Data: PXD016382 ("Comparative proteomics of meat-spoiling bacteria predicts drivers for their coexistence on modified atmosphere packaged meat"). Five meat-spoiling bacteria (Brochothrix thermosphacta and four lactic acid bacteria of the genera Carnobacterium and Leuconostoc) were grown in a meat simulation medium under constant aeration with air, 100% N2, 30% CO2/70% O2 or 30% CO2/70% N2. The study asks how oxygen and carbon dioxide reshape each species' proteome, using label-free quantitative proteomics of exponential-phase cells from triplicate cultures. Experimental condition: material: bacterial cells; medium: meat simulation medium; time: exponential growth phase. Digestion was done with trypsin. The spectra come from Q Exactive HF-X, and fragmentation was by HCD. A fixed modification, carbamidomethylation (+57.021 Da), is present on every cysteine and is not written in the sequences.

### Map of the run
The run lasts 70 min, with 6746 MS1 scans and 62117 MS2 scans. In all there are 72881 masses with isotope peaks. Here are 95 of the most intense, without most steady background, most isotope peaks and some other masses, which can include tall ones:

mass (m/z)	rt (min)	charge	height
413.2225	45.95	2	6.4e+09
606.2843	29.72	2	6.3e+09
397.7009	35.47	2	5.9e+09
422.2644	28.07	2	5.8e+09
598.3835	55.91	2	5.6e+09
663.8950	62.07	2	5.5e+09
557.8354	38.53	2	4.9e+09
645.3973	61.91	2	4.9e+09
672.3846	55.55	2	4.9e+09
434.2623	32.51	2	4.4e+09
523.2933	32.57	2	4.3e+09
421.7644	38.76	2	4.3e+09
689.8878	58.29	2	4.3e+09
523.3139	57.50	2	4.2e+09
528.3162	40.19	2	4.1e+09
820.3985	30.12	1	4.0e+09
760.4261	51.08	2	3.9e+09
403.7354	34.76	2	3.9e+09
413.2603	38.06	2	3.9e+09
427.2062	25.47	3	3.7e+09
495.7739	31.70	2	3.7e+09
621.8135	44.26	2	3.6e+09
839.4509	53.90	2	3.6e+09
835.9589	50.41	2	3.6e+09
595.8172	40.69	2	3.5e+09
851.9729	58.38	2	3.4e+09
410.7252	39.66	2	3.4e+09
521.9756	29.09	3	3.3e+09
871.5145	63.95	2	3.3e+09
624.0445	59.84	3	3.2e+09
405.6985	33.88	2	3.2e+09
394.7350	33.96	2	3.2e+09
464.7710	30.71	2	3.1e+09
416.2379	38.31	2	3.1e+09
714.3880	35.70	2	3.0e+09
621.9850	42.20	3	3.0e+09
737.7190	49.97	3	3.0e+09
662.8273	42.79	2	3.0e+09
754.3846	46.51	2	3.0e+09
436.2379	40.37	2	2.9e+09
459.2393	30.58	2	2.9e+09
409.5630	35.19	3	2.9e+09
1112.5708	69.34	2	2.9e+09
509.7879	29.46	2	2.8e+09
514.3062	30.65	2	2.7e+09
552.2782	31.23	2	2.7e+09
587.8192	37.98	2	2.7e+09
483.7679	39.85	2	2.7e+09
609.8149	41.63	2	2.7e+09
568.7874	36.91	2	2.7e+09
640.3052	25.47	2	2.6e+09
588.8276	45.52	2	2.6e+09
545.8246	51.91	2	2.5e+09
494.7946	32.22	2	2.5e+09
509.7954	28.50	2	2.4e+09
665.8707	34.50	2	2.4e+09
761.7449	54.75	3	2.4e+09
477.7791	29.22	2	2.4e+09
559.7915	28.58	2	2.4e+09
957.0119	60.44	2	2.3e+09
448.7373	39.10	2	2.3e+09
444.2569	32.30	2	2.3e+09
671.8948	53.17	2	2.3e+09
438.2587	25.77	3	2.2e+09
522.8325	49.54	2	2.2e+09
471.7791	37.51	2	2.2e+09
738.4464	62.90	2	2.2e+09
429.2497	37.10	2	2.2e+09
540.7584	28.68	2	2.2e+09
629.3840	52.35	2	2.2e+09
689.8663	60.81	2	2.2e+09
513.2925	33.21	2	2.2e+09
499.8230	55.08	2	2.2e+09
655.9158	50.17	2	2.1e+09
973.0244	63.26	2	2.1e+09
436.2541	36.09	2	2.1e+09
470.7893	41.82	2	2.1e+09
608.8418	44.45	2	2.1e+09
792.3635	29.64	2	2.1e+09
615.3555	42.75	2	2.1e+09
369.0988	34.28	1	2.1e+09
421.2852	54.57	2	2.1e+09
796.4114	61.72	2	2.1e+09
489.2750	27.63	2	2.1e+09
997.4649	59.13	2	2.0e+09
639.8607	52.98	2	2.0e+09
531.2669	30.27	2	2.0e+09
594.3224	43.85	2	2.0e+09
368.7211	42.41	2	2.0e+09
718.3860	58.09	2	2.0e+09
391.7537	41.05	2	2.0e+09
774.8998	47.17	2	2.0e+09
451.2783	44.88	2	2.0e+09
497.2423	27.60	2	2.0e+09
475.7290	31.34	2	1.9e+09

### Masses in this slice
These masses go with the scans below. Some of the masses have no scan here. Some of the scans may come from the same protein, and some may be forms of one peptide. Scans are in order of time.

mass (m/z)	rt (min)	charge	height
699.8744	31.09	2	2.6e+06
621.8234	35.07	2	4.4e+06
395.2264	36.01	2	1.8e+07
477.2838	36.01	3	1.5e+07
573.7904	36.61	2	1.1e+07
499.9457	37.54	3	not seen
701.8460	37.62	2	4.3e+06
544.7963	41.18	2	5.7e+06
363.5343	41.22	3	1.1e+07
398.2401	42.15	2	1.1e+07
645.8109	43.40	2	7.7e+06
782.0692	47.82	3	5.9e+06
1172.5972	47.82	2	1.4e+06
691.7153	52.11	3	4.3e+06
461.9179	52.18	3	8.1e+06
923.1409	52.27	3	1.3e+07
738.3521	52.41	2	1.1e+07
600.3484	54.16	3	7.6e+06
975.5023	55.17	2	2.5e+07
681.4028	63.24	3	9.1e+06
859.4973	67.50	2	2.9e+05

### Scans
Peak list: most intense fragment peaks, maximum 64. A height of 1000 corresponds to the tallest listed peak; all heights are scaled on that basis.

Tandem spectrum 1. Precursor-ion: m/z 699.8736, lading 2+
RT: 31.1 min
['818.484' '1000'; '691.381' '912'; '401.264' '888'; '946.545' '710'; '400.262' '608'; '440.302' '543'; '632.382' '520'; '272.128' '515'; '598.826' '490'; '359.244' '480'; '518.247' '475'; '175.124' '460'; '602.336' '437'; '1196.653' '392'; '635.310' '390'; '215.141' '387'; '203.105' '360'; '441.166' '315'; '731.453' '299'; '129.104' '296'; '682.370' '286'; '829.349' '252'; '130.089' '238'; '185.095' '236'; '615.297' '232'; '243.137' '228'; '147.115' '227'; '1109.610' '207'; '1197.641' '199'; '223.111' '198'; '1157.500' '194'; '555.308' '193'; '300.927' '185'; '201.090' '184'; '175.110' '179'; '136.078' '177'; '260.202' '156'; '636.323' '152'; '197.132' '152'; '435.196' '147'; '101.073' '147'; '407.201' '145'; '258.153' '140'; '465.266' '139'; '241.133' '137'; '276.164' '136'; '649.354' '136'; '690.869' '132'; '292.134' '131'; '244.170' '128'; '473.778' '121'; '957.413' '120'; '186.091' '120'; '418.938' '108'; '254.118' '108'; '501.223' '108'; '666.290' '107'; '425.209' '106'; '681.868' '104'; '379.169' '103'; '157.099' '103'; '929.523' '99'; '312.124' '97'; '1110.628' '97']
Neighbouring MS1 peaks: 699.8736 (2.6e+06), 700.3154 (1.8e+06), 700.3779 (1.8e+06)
Top candidate: TTSYQSVSEIKR (prob. 0.99)
Peak assignments: 101.073 immonium Q, 136.078 immonium Y, 175.110 a2, 175.124 y1, 185.095 b2-H2O, 203.105 b2, 272.128 b3-H2O, 379.169 internal SYQ, 435.196 b4-H2O, 465.266 y8-NH3^2, 473.778 y8^2, 555.308 y9^2, 598.826 y10^2, 632.382 y5, 649.354 y11^2, 690.869 precursor-H2O^2, 731.453 y6, 818.484 y7, 929.523 y8-NH3, 946.545 y8, 1109.610 y9, 1196.653 y10
Likely also present: ELAEQYNM[+15.9949]EEK (2+), giving 147.115 y1, 243.137 b2, 666.290 y5, 829.349 y6, 957.413 y7, 1157.500 y9

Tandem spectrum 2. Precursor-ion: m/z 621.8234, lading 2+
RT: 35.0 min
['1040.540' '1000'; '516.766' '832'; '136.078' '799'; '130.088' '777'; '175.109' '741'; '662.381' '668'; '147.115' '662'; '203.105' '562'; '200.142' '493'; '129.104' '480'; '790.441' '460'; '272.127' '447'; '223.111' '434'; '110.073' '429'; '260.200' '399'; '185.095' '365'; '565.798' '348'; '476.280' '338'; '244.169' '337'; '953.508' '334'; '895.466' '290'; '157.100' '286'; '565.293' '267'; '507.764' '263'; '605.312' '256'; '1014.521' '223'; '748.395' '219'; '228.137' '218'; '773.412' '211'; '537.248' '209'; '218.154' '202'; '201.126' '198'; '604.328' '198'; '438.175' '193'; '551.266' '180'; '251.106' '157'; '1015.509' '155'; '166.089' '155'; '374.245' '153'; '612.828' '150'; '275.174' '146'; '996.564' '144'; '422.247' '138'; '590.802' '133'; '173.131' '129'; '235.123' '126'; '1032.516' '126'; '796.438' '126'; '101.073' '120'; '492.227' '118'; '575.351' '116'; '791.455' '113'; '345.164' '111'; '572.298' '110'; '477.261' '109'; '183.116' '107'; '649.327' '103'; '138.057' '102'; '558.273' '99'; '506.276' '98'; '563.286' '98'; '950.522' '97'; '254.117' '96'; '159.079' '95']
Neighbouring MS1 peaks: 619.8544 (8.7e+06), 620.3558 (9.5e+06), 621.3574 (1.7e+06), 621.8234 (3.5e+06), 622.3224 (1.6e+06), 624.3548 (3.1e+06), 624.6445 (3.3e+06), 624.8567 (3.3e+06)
Compared with scan 1, the neutral mass is about 156.10 Da lighter. Recurring here: that scan's b2. Shifted by that mass: that scan's y5 to 476.280 (y4 here), y6 to 575.351 (y5 here), y7 to 662.381 (y6 here), y8 to 790.441 (y7 here), y9 to 953.508 (y8 here).
Top candidate: TTSYQSVSEIK (prob. 0.99)
Peak assignments: 101.073 immonium Q, 129.104 y1-H2O, 130.088 y1-NH3, 136.078 immonium Y, 147.115 y1, 175.109 a2, 185.095 b2-H2O, 203.105 b2, 223.111 internal SY-CO, 251.106 internal SY, 260.200 y2, 272.127 b3-H2O, 476.280 y4, 477.261 y8^2, 575.351 y5, 662.381 y6, 773.412 y7-NH3, 790.441 y7, 953.508 y8, 1040.540 y9

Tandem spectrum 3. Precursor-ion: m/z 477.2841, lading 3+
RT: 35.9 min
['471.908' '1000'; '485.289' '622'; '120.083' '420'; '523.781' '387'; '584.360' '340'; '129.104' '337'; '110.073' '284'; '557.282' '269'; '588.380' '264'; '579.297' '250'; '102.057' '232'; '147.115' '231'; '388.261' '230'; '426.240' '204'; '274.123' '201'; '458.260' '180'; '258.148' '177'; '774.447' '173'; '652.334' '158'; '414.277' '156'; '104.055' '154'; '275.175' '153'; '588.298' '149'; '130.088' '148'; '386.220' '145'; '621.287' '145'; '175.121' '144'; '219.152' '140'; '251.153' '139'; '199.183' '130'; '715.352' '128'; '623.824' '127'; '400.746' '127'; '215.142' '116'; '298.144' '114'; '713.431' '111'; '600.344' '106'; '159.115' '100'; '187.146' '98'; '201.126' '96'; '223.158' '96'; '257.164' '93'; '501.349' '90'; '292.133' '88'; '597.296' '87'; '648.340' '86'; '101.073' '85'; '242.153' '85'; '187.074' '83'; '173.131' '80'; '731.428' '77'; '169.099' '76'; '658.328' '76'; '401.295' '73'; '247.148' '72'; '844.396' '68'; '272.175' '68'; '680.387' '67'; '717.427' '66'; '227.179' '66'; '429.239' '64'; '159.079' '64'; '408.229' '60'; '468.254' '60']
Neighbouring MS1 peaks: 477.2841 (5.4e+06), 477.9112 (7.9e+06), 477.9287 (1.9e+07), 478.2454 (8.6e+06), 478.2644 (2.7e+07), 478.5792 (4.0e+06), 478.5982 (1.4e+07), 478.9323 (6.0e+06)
Top candidate: HLITTAIEHPAVK (prob. 0.90)
Peak assignments: 110.073 immonium H, 130.088 y1-NH3, 147.115 y1, 159.115 y3^2, 223.158 a2, 251.153 b2, 414.277 y4

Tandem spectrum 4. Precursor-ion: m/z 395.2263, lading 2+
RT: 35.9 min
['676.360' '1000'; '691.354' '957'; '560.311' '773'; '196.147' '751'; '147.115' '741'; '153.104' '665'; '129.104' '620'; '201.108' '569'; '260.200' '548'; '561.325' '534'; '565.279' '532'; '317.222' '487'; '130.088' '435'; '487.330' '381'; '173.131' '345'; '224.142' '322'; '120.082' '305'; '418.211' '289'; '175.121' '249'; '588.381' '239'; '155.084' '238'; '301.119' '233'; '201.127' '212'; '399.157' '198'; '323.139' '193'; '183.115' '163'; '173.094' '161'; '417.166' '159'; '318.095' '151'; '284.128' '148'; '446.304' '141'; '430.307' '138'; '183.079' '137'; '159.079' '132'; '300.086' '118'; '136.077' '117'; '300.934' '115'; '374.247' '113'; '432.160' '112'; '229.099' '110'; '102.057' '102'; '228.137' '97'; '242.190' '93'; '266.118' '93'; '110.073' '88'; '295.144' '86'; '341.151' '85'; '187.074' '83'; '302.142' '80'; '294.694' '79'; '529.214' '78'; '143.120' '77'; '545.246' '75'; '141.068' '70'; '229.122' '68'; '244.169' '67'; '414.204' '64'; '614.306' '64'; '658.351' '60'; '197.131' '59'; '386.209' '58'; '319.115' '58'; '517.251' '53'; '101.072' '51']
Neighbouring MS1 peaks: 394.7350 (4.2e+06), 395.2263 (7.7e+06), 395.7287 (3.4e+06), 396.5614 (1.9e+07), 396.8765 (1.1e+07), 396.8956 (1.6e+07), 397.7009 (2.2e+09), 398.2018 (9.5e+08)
Top candidate: IDDSVLK (prob. 0.99)
Peak assignments: 129.104 y1-H2O, 130.088 y1-NH3, 147.115 y1, 201.127 a2, 229.122 b2, 242.190 y2-H2O, 260.200 y2, 300.086 internal DDS-H2O, 318.095 internal DDS, 417.166 internal DDSV, 446.304 y4, 658.351 y6-H2O, 676.360 y6

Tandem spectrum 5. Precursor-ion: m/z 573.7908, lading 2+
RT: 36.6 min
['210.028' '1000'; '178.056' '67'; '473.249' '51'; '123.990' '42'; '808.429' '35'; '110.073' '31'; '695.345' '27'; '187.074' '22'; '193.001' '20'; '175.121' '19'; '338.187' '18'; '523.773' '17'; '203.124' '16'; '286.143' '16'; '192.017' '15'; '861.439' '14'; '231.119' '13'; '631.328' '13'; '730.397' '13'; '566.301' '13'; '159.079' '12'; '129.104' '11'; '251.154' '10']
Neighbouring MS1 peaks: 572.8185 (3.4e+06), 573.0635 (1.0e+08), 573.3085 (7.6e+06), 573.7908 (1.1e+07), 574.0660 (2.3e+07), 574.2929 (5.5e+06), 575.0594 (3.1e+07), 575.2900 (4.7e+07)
Top candidate: GEVMVHAFEK (prob. 0.90)
Peak assignments: 110.073 immonium H, 129.104 y1-H2O, 159.079 a2, 187.074 b2, 286.143 b3, 631.328 y5, 730.397 y6, 861.439 y7
Likely also present: VTHLEYLDR (2+), giving 175.121 y1, 338.187 b3, 566.301 y4, 695.345 y5, 808.429 y6

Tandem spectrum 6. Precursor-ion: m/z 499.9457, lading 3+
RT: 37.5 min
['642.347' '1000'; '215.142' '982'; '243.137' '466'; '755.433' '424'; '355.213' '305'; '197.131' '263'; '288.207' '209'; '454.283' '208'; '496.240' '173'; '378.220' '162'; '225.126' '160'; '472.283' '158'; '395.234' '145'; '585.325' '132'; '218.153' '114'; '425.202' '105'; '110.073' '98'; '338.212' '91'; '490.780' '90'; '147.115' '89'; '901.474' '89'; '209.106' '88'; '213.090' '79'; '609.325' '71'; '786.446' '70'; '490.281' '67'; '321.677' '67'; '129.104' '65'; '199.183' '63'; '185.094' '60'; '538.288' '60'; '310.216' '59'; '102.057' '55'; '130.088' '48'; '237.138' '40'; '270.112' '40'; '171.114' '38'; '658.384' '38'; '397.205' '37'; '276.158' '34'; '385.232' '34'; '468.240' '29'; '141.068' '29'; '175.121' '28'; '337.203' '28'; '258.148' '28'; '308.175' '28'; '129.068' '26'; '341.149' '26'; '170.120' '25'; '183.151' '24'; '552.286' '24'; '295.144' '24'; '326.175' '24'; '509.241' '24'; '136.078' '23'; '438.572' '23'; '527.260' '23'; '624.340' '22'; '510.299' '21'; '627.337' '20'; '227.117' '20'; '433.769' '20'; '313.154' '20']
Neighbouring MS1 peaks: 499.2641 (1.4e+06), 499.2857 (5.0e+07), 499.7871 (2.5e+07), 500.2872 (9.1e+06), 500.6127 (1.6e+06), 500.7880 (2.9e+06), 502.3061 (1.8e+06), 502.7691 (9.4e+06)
Top candidate: no reliable match

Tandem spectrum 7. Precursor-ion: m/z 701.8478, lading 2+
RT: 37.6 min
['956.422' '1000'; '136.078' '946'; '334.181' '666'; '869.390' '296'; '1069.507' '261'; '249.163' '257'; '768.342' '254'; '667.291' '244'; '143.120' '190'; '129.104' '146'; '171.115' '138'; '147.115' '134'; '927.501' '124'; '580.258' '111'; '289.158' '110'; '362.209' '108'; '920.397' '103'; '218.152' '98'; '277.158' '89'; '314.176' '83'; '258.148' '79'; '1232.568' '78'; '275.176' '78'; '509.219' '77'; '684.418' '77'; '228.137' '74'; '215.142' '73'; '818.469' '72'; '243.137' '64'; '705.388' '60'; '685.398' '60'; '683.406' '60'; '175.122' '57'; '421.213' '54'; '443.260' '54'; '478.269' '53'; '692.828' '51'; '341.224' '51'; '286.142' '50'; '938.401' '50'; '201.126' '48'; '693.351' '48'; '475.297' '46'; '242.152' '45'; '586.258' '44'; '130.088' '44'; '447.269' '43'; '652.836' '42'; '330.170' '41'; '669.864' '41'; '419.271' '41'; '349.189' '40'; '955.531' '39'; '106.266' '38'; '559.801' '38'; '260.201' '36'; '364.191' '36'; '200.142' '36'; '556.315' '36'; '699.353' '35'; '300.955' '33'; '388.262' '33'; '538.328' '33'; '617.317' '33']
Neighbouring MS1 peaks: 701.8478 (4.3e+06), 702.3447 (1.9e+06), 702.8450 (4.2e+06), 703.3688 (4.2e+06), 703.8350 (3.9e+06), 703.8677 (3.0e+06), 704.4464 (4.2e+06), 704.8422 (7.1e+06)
Top candidate: GIYISTTSACSSR (prob. 0.99)
Peak assignments: 136.078 immonium Y, 143.120 a2, 171.115 b2, 175.122 y1, 201.126 internal IS, 249.163 internal IY-CO, 277.158 internal IY, 334.181 b3, 349.189 y3, 364.191 internal YIS, 419.271 a4, 447.269 b4, 509.219 y4, 580.258 y5, 667.291 y6, 768.342 y7, 869.390 y8, 956.422 y9, 1069.507 y10, 1232.568 y11
Likely also present: VADYHLTVTGEAK (2+), giving 147.115 y1, 218.152 y2, 286.142 b3, 699.353 b6, 705.388 y7, 818.469 y8, 955.531 y9

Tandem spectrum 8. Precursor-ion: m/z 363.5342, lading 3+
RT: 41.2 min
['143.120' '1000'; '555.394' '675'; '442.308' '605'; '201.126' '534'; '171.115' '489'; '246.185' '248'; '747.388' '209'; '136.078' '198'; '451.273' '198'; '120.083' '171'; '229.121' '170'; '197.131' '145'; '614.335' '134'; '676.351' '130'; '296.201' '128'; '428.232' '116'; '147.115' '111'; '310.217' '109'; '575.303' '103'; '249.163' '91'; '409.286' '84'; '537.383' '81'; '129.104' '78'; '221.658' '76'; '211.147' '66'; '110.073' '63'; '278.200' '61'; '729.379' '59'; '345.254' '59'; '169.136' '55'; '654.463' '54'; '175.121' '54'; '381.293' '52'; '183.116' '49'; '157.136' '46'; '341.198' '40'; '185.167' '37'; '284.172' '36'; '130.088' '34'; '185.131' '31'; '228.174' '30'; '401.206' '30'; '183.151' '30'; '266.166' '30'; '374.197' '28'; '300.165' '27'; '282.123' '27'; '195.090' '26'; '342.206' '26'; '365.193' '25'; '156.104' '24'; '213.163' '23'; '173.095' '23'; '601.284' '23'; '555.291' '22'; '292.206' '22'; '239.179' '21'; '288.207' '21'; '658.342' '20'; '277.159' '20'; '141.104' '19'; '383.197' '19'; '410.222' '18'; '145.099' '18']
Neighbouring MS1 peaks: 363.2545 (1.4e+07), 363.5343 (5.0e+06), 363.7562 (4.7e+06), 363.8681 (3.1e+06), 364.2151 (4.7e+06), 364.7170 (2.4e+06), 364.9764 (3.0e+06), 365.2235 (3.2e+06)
Top candidate: IDIATFSGHK (prob. 0.99)
Peak assignments: 110.073 immonium H, 120.083 immonium F, 129.104 y1-H2O, 130.088 y1-NH3, 147.115 y1, 201.126 a2, 229.121 b2, 266.166 y2-H2O, 282.123 internal SGH, 284.172 y2, 341.198 y3, 342.206 b3, 365.193 y7-H2O^2, 374.197 y7^2, 401.206 internal DIAT, 410.222 y4-H2O, 428.232 y4, 575.303 y5, 658.342 y6-H2O, 676.351 y6, 729.379 y7-H2O, 747.388 y7

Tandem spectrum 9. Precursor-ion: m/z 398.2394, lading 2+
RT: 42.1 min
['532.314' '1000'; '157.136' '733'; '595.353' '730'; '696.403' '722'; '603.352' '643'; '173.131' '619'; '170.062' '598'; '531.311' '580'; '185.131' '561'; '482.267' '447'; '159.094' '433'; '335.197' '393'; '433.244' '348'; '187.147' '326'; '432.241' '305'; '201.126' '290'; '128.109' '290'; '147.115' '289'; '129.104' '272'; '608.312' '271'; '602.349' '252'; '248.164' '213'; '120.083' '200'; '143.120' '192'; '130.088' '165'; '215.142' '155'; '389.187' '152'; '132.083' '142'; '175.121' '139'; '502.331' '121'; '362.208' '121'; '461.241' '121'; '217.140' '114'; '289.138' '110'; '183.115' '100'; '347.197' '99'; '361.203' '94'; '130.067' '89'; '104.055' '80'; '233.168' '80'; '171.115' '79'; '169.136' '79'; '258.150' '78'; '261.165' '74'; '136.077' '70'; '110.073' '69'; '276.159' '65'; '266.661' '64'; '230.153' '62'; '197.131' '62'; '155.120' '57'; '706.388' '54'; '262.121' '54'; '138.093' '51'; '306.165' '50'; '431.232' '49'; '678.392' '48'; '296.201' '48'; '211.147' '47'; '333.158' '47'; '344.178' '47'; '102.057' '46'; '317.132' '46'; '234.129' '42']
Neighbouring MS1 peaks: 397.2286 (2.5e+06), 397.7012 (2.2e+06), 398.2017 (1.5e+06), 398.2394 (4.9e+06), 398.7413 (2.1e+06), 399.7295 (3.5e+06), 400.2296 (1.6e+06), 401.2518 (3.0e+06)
Top candidate: VTLFSTK (prob. 0.99)
Peak assignments: 120.083 immonium F, 129.104 y1-H2O, 130.088 y1-NH3, 147.115 y1, 173.131 a2, 183.115 b2-H2O, 201.126 b2, 230.153 y2-H2O, 248.164 y2, 296.201 b3-H2O, 335.197 y3, 482.267 y4, 595.353 y5, 678.392 y6-H2O, 696.403 y6

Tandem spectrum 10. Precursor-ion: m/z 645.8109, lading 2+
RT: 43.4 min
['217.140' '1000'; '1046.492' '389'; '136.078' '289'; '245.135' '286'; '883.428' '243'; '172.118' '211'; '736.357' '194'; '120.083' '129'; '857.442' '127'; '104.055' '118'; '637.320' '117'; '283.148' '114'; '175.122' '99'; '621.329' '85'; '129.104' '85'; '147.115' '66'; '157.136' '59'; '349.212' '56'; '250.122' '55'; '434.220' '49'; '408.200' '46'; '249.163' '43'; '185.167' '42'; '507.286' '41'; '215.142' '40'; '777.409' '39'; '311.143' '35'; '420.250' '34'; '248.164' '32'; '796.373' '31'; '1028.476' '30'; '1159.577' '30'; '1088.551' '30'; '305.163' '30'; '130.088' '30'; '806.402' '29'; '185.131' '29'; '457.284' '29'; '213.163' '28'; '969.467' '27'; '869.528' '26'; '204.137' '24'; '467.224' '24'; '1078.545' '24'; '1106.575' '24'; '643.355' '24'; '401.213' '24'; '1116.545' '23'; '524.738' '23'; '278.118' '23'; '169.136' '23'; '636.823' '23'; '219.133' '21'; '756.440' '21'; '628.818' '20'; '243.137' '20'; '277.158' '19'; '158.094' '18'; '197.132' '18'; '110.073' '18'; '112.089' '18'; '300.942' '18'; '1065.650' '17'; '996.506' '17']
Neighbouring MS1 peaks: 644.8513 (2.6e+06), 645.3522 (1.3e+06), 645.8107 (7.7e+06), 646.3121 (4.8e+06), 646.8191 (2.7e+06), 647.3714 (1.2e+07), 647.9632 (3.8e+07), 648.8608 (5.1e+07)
Top candidate: MIYFDNSATTK (prob. 0.90)
Peak assignments: 104.055 immonium M, 120.083 immonium F, 129.104 y1-H2O, 130.088 y1-NH3, 136.078 immonium Y, 147.115 y1, 217.140 a2, 245.135 b2, 248.164 y2, 249.163 internal IY-CO, 277.158 internal IY, 283.148 internal YF-CO, 311.143 internal YF, 349.212 y3, 408.200 b3, 420.250 y4, 507.286 y5, 621.329 y6, 736.357 y7, 883.428 y8, 1028.476 y9-H2O, 1046.492 y9, 1159.577 y10

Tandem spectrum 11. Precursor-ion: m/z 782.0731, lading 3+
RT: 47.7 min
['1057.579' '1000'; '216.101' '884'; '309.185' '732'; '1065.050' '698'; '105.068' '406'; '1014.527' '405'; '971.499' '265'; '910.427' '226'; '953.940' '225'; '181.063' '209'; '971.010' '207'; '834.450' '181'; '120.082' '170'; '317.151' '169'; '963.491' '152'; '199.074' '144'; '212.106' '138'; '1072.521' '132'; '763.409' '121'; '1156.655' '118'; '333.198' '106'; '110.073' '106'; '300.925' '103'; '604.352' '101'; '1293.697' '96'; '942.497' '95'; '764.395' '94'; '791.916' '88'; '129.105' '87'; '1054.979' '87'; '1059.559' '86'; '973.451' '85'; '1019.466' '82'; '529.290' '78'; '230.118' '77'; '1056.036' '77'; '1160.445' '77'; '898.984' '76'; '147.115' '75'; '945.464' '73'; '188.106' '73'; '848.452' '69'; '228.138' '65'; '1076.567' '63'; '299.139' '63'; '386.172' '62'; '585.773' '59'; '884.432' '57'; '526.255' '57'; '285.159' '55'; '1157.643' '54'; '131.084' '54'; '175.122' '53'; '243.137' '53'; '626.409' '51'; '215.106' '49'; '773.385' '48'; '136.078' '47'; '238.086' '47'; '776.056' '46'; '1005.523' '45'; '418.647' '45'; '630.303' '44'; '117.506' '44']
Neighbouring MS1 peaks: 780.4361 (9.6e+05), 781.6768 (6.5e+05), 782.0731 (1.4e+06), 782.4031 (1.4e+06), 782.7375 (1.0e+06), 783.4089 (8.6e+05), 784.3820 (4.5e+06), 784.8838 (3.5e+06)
Top candidate: SQTSGSTLSAMHVPENIATSAVR (prob. 0.90)
Peak assignments: 110.073 immonium H, 175.122 y1, 188.106 a2, 199.074 b2-NH3, 212.106 internal QT-H2O, 216.101 b2, 228.138 internal NI, 230.118 internal QT, 299.139 b3-H2O, 317.151 b3, 386.172 b4-H2O, 529.290 y10^2, 585.773 b12-H2O^2, 604.352 y6, 776.056 precursor-H2O^3, 791.916 y15^2, 848.452 y16^2, 898.984 y17^2, 942.497 y18^2, 971.010 y19^2, 1005.523 y20-H2O^2, 1014.527 y20^2, 1056.036 y21-H2O^2, 1057.579 y10, 1065.050 y21^2, 1156.655 y11, 1293.697 y12

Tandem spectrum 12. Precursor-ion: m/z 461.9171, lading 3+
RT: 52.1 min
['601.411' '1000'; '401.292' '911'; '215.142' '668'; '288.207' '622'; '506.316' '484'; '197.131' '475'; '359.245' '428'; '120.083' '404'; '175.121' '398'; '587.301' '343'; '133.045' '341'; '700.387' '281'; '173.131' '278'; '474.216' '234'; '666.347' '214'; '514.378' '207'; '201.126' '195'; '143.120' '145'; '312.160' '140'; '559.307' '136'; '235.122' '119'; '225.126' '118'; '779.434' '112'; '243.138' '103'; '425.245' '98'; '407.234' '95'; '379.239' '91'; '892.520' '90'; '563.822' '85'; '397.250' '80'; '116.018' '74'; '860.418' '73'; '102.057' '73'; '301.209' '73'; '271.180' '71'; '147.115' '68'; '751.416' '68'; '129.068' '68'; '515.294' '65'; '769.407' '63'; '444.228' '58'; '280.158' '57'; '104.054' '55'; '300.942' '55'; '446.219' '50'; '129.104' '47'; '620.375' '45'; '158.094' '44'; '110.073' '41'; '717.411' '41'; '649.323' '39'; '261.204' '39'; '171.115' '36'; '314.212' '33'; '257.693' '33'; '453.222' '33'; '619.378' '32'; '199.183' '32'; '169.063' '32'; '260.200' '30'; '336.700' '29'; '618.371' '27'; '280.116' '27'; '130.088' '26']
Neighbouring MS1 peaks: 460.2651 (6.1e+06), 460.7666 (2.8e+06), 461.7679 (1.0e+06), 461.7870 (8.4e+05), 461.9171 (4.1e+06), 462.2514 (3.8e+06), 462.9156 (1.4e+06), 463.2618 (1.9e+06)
Top candidate: EGAPHILCFALR (prob. 0.99)
Peak assignments: 102.057 a1, 110.073 immonium H, 120.083 immonium F, 133.045 immonium C(cam), 158.094 y1-NH3, 169.063 b2-H2O, 175.121 y1, 271.180 y2-NH3, 288.207 y2, 359.245 y3, 474.216 b5-H2O, 506.316 y4, 515.294 y8^2, 563.822 y9^2, 587.301 b6-H2O, 649.323 y5-NH3, 666.347 y5, 700.387 b7-H2O, 779.434 y6, 860.418 b8-H2O, 892.520 y7

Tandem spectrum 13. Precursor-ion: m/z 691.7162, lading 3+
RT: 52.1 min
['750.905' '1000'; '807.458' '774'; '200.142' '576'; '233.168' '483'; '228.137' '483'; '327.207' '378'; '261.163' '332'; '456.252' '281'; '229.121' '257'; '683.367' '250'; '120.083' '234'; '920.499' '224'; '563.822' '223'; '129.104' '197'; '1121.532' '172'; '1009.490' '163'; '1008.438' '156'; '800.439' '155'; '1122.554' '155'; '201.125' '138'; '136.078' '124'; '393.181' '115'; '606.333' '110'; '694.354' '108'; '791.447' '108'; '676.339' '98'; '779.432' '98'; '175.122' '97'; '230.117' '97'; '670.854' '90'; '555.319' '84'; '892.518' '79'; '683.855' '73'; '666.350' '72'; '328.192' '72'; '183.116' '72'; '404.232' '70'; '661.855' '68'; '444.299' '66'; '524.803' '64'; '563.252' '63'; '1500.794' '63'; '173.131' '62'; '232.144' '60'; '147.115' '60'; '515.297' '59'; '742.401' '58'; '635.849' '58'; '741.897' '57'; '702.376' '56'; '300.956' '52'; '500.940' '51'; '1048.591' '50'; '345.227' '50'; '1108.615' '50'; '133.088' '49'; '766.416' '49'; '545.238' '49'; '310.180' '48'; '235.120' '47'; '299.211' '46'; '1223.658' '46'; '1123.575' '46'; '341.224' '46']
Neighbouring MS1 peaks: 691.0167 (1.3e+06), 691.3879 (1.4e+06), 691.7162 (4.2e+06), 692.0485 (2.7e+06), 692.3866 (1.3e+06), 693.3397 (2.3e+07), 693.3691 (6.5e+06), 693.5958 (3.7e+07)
Top candidate: VSIFSSPTGAPHILCFALR (prob. 0.80)
Peak assignments: 120.083 immonium F, 175.122 y1, 515.297 y8^2, 563.822 y9^2, 666.350 y5, 779.432 y6, 892.518 y7

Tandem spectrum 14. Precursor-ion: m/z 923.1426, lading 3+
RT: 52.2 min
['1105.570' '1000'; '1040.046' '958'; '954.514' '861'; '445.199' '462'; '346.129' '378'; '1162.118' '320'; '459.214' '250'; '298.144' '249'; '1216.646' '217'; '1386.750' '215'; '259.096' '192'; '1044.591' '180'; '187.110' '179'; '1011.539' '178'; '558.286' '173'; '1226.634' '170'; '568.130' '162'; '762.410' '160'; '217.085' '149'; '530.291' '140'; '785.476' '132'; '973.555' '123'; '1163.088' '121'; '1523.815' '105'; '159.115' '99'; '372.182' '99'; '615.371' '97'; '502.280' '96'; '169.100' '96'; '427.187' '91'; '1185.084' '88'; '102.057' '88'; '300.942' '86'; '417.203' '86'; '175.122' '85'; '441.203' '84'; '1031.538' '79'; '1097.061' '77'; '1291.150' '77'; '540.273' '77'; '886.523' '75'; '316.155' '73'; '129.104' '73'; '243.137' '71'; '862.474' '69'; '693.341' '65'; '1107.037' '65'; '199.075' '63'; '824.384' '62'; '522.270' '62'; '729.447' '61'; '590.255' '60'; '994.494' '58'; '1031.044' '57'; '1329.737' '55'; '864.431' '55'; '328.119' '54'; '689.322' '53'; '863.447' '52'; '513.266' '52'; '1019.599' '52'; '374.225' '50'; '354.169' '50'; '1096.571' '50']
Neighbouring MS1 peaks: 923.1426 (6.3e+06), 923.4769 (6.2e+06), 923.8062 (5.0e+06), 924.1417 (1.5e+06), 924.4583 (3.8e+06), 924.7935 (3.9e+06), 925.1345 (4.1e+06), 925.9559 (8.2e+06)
Top candidate: VSEEIMGNPSSLHGLGDASTGLLQQAR (prob. 0.99)
Peak assignments: 102.057 immonium E, 159.115 a2, 169.100 b2-H2O, 175.122 y1, 187.110 b2, 199.075 internal SE-H2O, 217.085 internal SE, 243.137 internal EI, 259.096 internal EE, 298.144 b3-H2O, 316.155 b3, 328.119 internal SEE-H2O, 346.129 internal SEE, 354.169 internal EEI-H2O, 372.182 internal EEI, 374.225 y3, 417.203 a4, 427.187 b4-H2O, 445.199 b4, 459.214 internal SEEI, 502.280 y4, 530.291 a5, 540.273 b5-H2O, 558.286 b5, 615.371 y5, 689.322 b6, 762.410 y15^2, 785.476 y7, 862.474 y17^2, 886.523 y8, 954.514 y19^2, 973.555 y9, 1011.539 y20^2, 1031.044 y21-H2O^2, 1031.538 y21-NH3^2, 1040.046 y21^2, 1044.591 y10, 1096.571 y22-H2O^2, 1097.061 y22-NH3^2, 1105.570 y22^2, 1162.118 y23^2, 1216.646 y12, 1226.634 y24^2, 1291.150 y25^2, 1329.737 y13, 1386.750 y14, 1523.815 y15

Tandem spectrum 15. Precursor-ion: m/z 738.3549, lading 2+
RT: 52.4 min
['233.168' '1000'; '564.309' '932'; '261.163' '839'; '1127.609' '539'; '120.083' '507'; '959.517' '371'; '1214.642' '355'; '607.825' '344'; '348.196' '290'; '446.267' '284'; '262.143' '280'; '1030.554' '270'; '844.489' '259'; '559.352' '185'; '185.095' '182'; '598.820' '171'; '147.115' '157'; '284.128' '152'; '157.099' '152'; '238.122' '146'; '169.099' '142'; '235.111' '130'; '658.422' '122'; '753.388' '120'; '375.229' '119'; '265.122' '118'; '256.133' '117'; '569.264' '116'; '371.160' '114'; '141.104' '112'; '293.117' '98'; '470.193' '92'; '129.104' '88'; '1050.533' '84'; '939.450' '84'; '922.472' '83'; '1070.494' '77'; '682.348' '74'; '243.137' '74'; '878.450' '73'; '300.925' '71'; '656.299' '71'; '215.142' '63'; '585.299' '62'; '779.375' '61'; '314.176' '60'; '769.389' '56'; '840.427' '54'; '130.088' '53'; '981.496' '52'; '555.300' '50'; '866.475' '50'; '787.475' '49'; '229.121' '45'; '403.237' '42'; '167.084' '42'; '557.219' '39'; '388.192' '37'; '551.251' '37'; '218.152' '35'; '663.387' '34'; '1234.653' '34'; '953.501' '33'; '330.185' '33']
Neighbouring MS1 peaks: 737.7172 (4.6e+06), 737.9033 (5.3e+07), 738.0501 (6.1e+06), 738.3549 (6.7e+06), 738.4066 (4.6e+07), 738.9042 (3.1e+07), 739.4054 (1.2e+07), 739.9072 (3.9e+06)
Top candidate: EYLMDQLDSYAK (prob. 0.90)
Peak assignments: 129.104 y1-H2O, 130.088 y1-NH3, 147.115 y1, 218.152 y2, 265.122 a2, 293.117 b2, 388.192 b3-H2O, 939.450 y8, 1070.494 y9
Likely also present: ELAIQTQEELFR (2+), giving 243.137 b2, 314.176 b3, 922.472 y7, 1050.533 y8, 1234.653 y10

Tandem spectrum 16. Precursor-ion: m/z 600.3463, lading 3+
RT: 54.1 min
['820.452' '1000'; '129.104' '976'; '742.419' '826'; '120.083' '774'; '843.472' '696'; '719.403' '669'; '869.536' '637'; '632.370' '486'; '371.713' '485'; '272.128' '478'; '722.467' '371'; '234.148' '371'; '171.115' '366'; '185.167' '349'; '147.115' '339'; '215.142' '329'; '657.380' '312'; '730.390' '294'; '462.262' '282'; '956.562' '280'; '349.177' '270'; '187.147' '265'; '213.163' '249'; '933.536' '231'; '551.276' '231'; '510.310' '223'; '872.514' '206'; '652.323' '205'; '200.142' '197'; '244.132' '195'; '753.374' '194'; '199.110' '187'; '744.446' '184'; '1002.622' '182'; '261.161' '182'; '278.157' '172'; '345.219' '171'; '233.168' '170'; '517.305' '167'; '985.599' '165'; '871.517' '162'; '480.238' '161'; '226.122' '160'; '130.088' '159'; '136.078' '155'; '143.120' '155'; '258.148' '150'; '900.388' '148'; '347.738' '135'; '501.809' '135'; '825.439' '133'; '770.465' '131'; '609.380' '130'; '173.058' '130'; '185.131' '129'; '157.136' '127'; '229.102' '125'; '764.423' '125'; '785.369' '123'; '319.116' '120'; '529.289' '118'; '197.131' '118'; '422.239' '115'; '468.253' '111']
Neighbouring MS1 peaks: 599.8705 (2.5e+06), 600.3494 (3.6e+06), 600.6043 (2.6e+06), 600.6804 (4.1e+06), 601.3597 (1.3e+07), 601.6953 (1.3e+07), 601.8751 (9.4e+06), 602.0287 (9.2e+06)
Top candidate: KLVMEELLTPQLEQK (prob. 0.90)
Peak assignments: 129.104 y1-H2O, 130.088 y1-NH3, 147.115 y1, 258.148 y2-NH3, 371.713 y6^2, 422.239 b7^2, 468.253 internal PQLE, 517.305 y4, 730.390 b6, 742.419 y6, 843.472 b7, 956.562 b8

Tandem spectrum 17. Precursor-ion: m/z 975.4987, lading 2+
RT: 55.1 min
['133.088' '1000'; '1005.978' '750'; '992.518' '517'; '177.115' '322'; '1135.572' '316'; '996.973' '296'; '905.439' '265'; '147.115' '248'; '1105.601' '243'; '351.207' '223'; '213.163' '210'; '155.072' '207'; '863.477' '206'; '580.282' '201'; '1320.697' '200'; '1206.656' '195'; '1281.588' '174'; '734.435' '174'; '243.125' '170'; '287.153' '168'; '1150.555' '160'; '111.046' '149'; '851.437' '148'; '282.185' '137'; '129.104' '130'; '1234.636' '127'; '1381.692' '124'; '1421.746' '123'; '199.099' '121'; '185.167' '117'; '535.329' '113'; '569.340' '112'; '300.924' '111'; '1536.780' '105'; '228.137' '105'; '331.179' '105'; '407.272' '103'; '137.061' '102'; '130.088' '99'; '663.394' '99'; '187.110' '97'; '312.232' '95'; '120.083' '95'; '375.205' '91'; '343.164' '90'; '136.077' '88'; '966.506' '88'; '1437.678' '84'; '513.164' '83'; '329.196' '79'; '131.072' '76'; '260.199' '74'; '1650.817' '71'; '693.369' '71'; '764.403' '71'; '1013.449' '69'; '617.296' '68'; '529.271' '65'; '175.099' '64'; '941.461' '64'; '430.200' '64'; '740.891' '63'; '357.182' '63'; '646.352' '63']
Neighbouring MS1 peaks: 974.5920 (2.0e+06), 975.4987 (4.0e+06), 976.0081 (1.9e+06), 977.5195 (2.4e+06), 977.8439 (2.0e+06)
Top candidate: VSLNDTNTIEEAQQFIK (prob. 0.90)
Peak assignments: 120.083 immonium F, 129.104 y1-H2O, 130.088 y1-NH3, 147.115 y1, 187.110 b2, 260.199 y2, 282.185 b3-H2O, 343.164 internal LND, 407.272 y3, 430.200 internal SLND, 529.271 b5, 535.329 y4, 663.394 y5, 734.435 y6, 863.477 y7, 941.461 b9-NH3, 966.506 precursor-H2O^2, 992.518 y8, 1105.601 y9, 1206.656 y10, 1320.697 y11, 1421.746 y12, 1536.780 y13, 1650.817 y14

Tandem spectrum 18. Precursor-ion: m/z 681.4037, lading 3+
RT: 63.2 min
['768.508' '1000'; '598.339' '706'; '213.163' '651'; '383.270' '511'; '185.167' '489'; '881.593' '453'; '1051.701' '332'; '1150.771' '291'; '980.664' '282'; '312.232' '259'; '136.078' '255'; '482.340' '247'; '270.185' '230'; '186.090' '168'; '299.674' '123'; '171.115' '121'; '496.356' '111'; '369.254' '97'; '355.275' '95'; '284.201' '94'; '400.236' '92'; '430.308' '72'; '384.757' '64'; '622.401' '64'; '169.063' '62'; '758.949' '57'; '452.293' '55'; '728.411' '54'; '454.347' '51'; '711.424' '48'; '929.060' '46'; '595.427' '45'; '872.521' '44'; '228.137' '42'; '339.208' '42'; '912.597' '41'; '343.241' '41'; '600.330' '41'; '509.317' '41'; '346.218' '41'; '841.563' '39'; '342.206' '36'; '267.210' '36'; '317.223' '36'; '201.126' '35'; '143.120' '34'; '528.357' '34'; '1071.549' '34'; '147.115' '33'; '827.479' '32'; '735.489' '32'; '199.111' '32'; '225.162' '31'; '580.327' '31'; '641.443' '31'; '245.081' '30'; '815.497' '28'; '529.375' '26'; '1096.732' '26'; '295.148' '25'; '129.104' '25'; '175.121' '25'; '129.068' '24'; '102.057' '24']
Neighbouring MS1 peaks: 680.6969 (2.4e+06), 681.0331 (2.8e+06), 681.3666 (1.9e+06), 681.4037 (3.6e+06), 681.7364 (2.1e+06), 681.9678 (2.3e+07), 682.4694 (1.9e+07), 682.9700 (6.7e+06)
Top candidate: GQLNLYQEALASILGKPVK (prob. 0.90)
Peak assignments: 102.057 immonium E, 129.104 y1-H2O, 136.078 immonium Y, 147.115 y1, 169.063 b2-NH3, 186.090 b2, 343.241 y3, 369.254 y7-NH3^2, 528.357 y5, 641.443 y6, 758.949 y14^2, 815.497 y15^2, 841.563 y8, 872.521 y16^2, 912.597 y9, 929.060 y17^2, 1096.732 y11

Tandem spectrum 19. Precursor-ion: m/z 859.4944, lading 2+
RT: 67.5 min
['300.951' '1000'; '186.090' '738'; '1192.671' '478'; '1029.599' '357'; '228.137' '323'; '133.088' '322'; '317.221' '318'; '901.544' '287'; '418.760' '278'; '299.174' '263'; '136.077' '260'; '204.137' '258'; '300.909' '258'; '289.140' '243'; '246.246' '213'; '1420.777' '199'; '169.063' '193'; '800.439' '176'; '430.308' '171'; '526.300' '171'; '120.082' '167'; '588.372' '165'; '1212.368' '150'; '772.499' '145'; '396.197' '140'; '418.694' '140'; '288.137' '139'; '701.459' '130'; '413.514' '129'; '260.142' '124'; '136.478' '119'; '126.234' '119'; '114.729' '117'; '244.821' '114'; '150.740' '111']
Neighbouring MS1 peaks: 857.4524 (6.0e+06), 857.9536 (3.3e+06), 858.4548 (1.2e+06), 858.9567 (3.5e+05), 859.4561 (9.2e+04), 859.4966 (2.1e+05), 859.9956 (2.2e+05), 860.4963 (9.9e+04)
Against scan 18, this peptide measures about 324.22 Da lighter. Shared peaks include scan 18's b2. Shifted by that mass: scan 18's y5 to 204.137 (y2 here), y6 to 317.221 (y3 here), y9 to 588.372 (y6 here), y11 to 772.499 (y8 here).
Top candidate: GQLNLYQEALASILGK (prob. 0.99)
Peak assignments: 136.077 immonium Y, 169.063 b2-NH3, 186.090 b2, 204.137 y2, 228.137 internal LN, 299.174 b3, 317.221 y3, 396.197 b4-NH3, 430.308 y4, 526.300 b5, 588.372 y6, 701.459 y7, 772.499 y8, 901.544 y9, 1029.599 y10, 1192.671 y11

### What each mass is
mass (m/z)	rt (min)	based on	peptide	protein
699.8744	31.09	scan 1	TTSYQSVSEIKR	addA
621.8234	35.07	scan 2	TTSYQSVSEIK	addA
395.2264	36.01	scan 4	IDDSVLK	Aminotransferase (A0A7Z8CWD9)
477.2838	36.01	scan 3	HLITTAIEHPAVK	Aminotransferase (A0A7Z8CWD9)
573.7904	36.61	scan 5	GEVMVHAFEK	Aminotransferase (A0A7Z8CWD9)
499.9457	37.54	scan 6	no label	-
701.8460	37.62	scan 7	GIYISTTSACSSR	Aminotransferase (A0A7Z8CWD9)
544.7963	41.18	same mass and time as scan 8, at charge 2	IDIATFSGHK	Aminotransferase (A0A7Z8CWD9)
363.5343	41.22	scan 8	IDIATFSGHK	Aminotransferase (A0A7Z8CWD9)
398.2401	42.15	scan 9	VTLFSTK	Aminotransferase (A0A7Z8CWD9)
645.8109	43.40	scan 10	MIYFDNSATTK	Aminotransferase (A0A7Z8CWD9)
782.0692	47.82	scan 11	SQTSGSTLSAMHVPENIATSAVR	Aminotransferase (A0A7Z8CWD9)
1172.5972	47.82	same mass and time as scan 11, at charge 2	SQTSGSTLSAMHVPENIATSAVR	Aminotransferase (A0A7Z8CWD9)
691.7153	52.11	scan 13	VSIFSSPTGAPHILCFALR (uncertain)	a variant or close relative of Aminotransferase (A0A7Z8CWD9), if the peptide is right
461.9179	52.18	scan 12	EGAPHILCFALR	Aminotransferase (A0A7Z8CWD9)
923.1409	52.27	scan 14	VSEEIMGNPSSLHGLGDASTGLLQQAR	Aminotransferase (A0A7Z8CWD9)
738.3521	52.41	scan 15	EYLMDQLDSYAK	Aminotransferase (A0A7Z8CWD9)
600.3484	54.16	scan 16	KLVMEELLTPQLEQK	addA
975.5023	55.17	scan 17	VSLNDTNTIEEAQQFIK	Aminotransferase (A0A7Z8CWD9)
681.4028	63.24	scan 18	GQLNLYQEALASILGKPVK	addA
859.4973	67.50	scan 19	GQLNLYQEALASILGK	addA

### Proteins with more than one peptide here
- Scans 1, 2, 16, 18 and 19: 5 peptides of ATP-dependent helicase/nuclease subunit A (addA, A0A7Z8G4J8). These scans cover residues 1038-1049, 1121-1135 and 1227-1245 of its 1264 residues.
- Scans 3, 4, 5, 7, 8, 9, 10, 11, 12, 14, 15 and 17: 12 peptides of Aminotransferase (CKN69_11920, A0A7Z8CWD9). These scans cover residues 1-18, 23-49, 90-102, 193-202, 269-299, 303-312 and 314-366 of its 379 residues. Scan 13 may belong here too.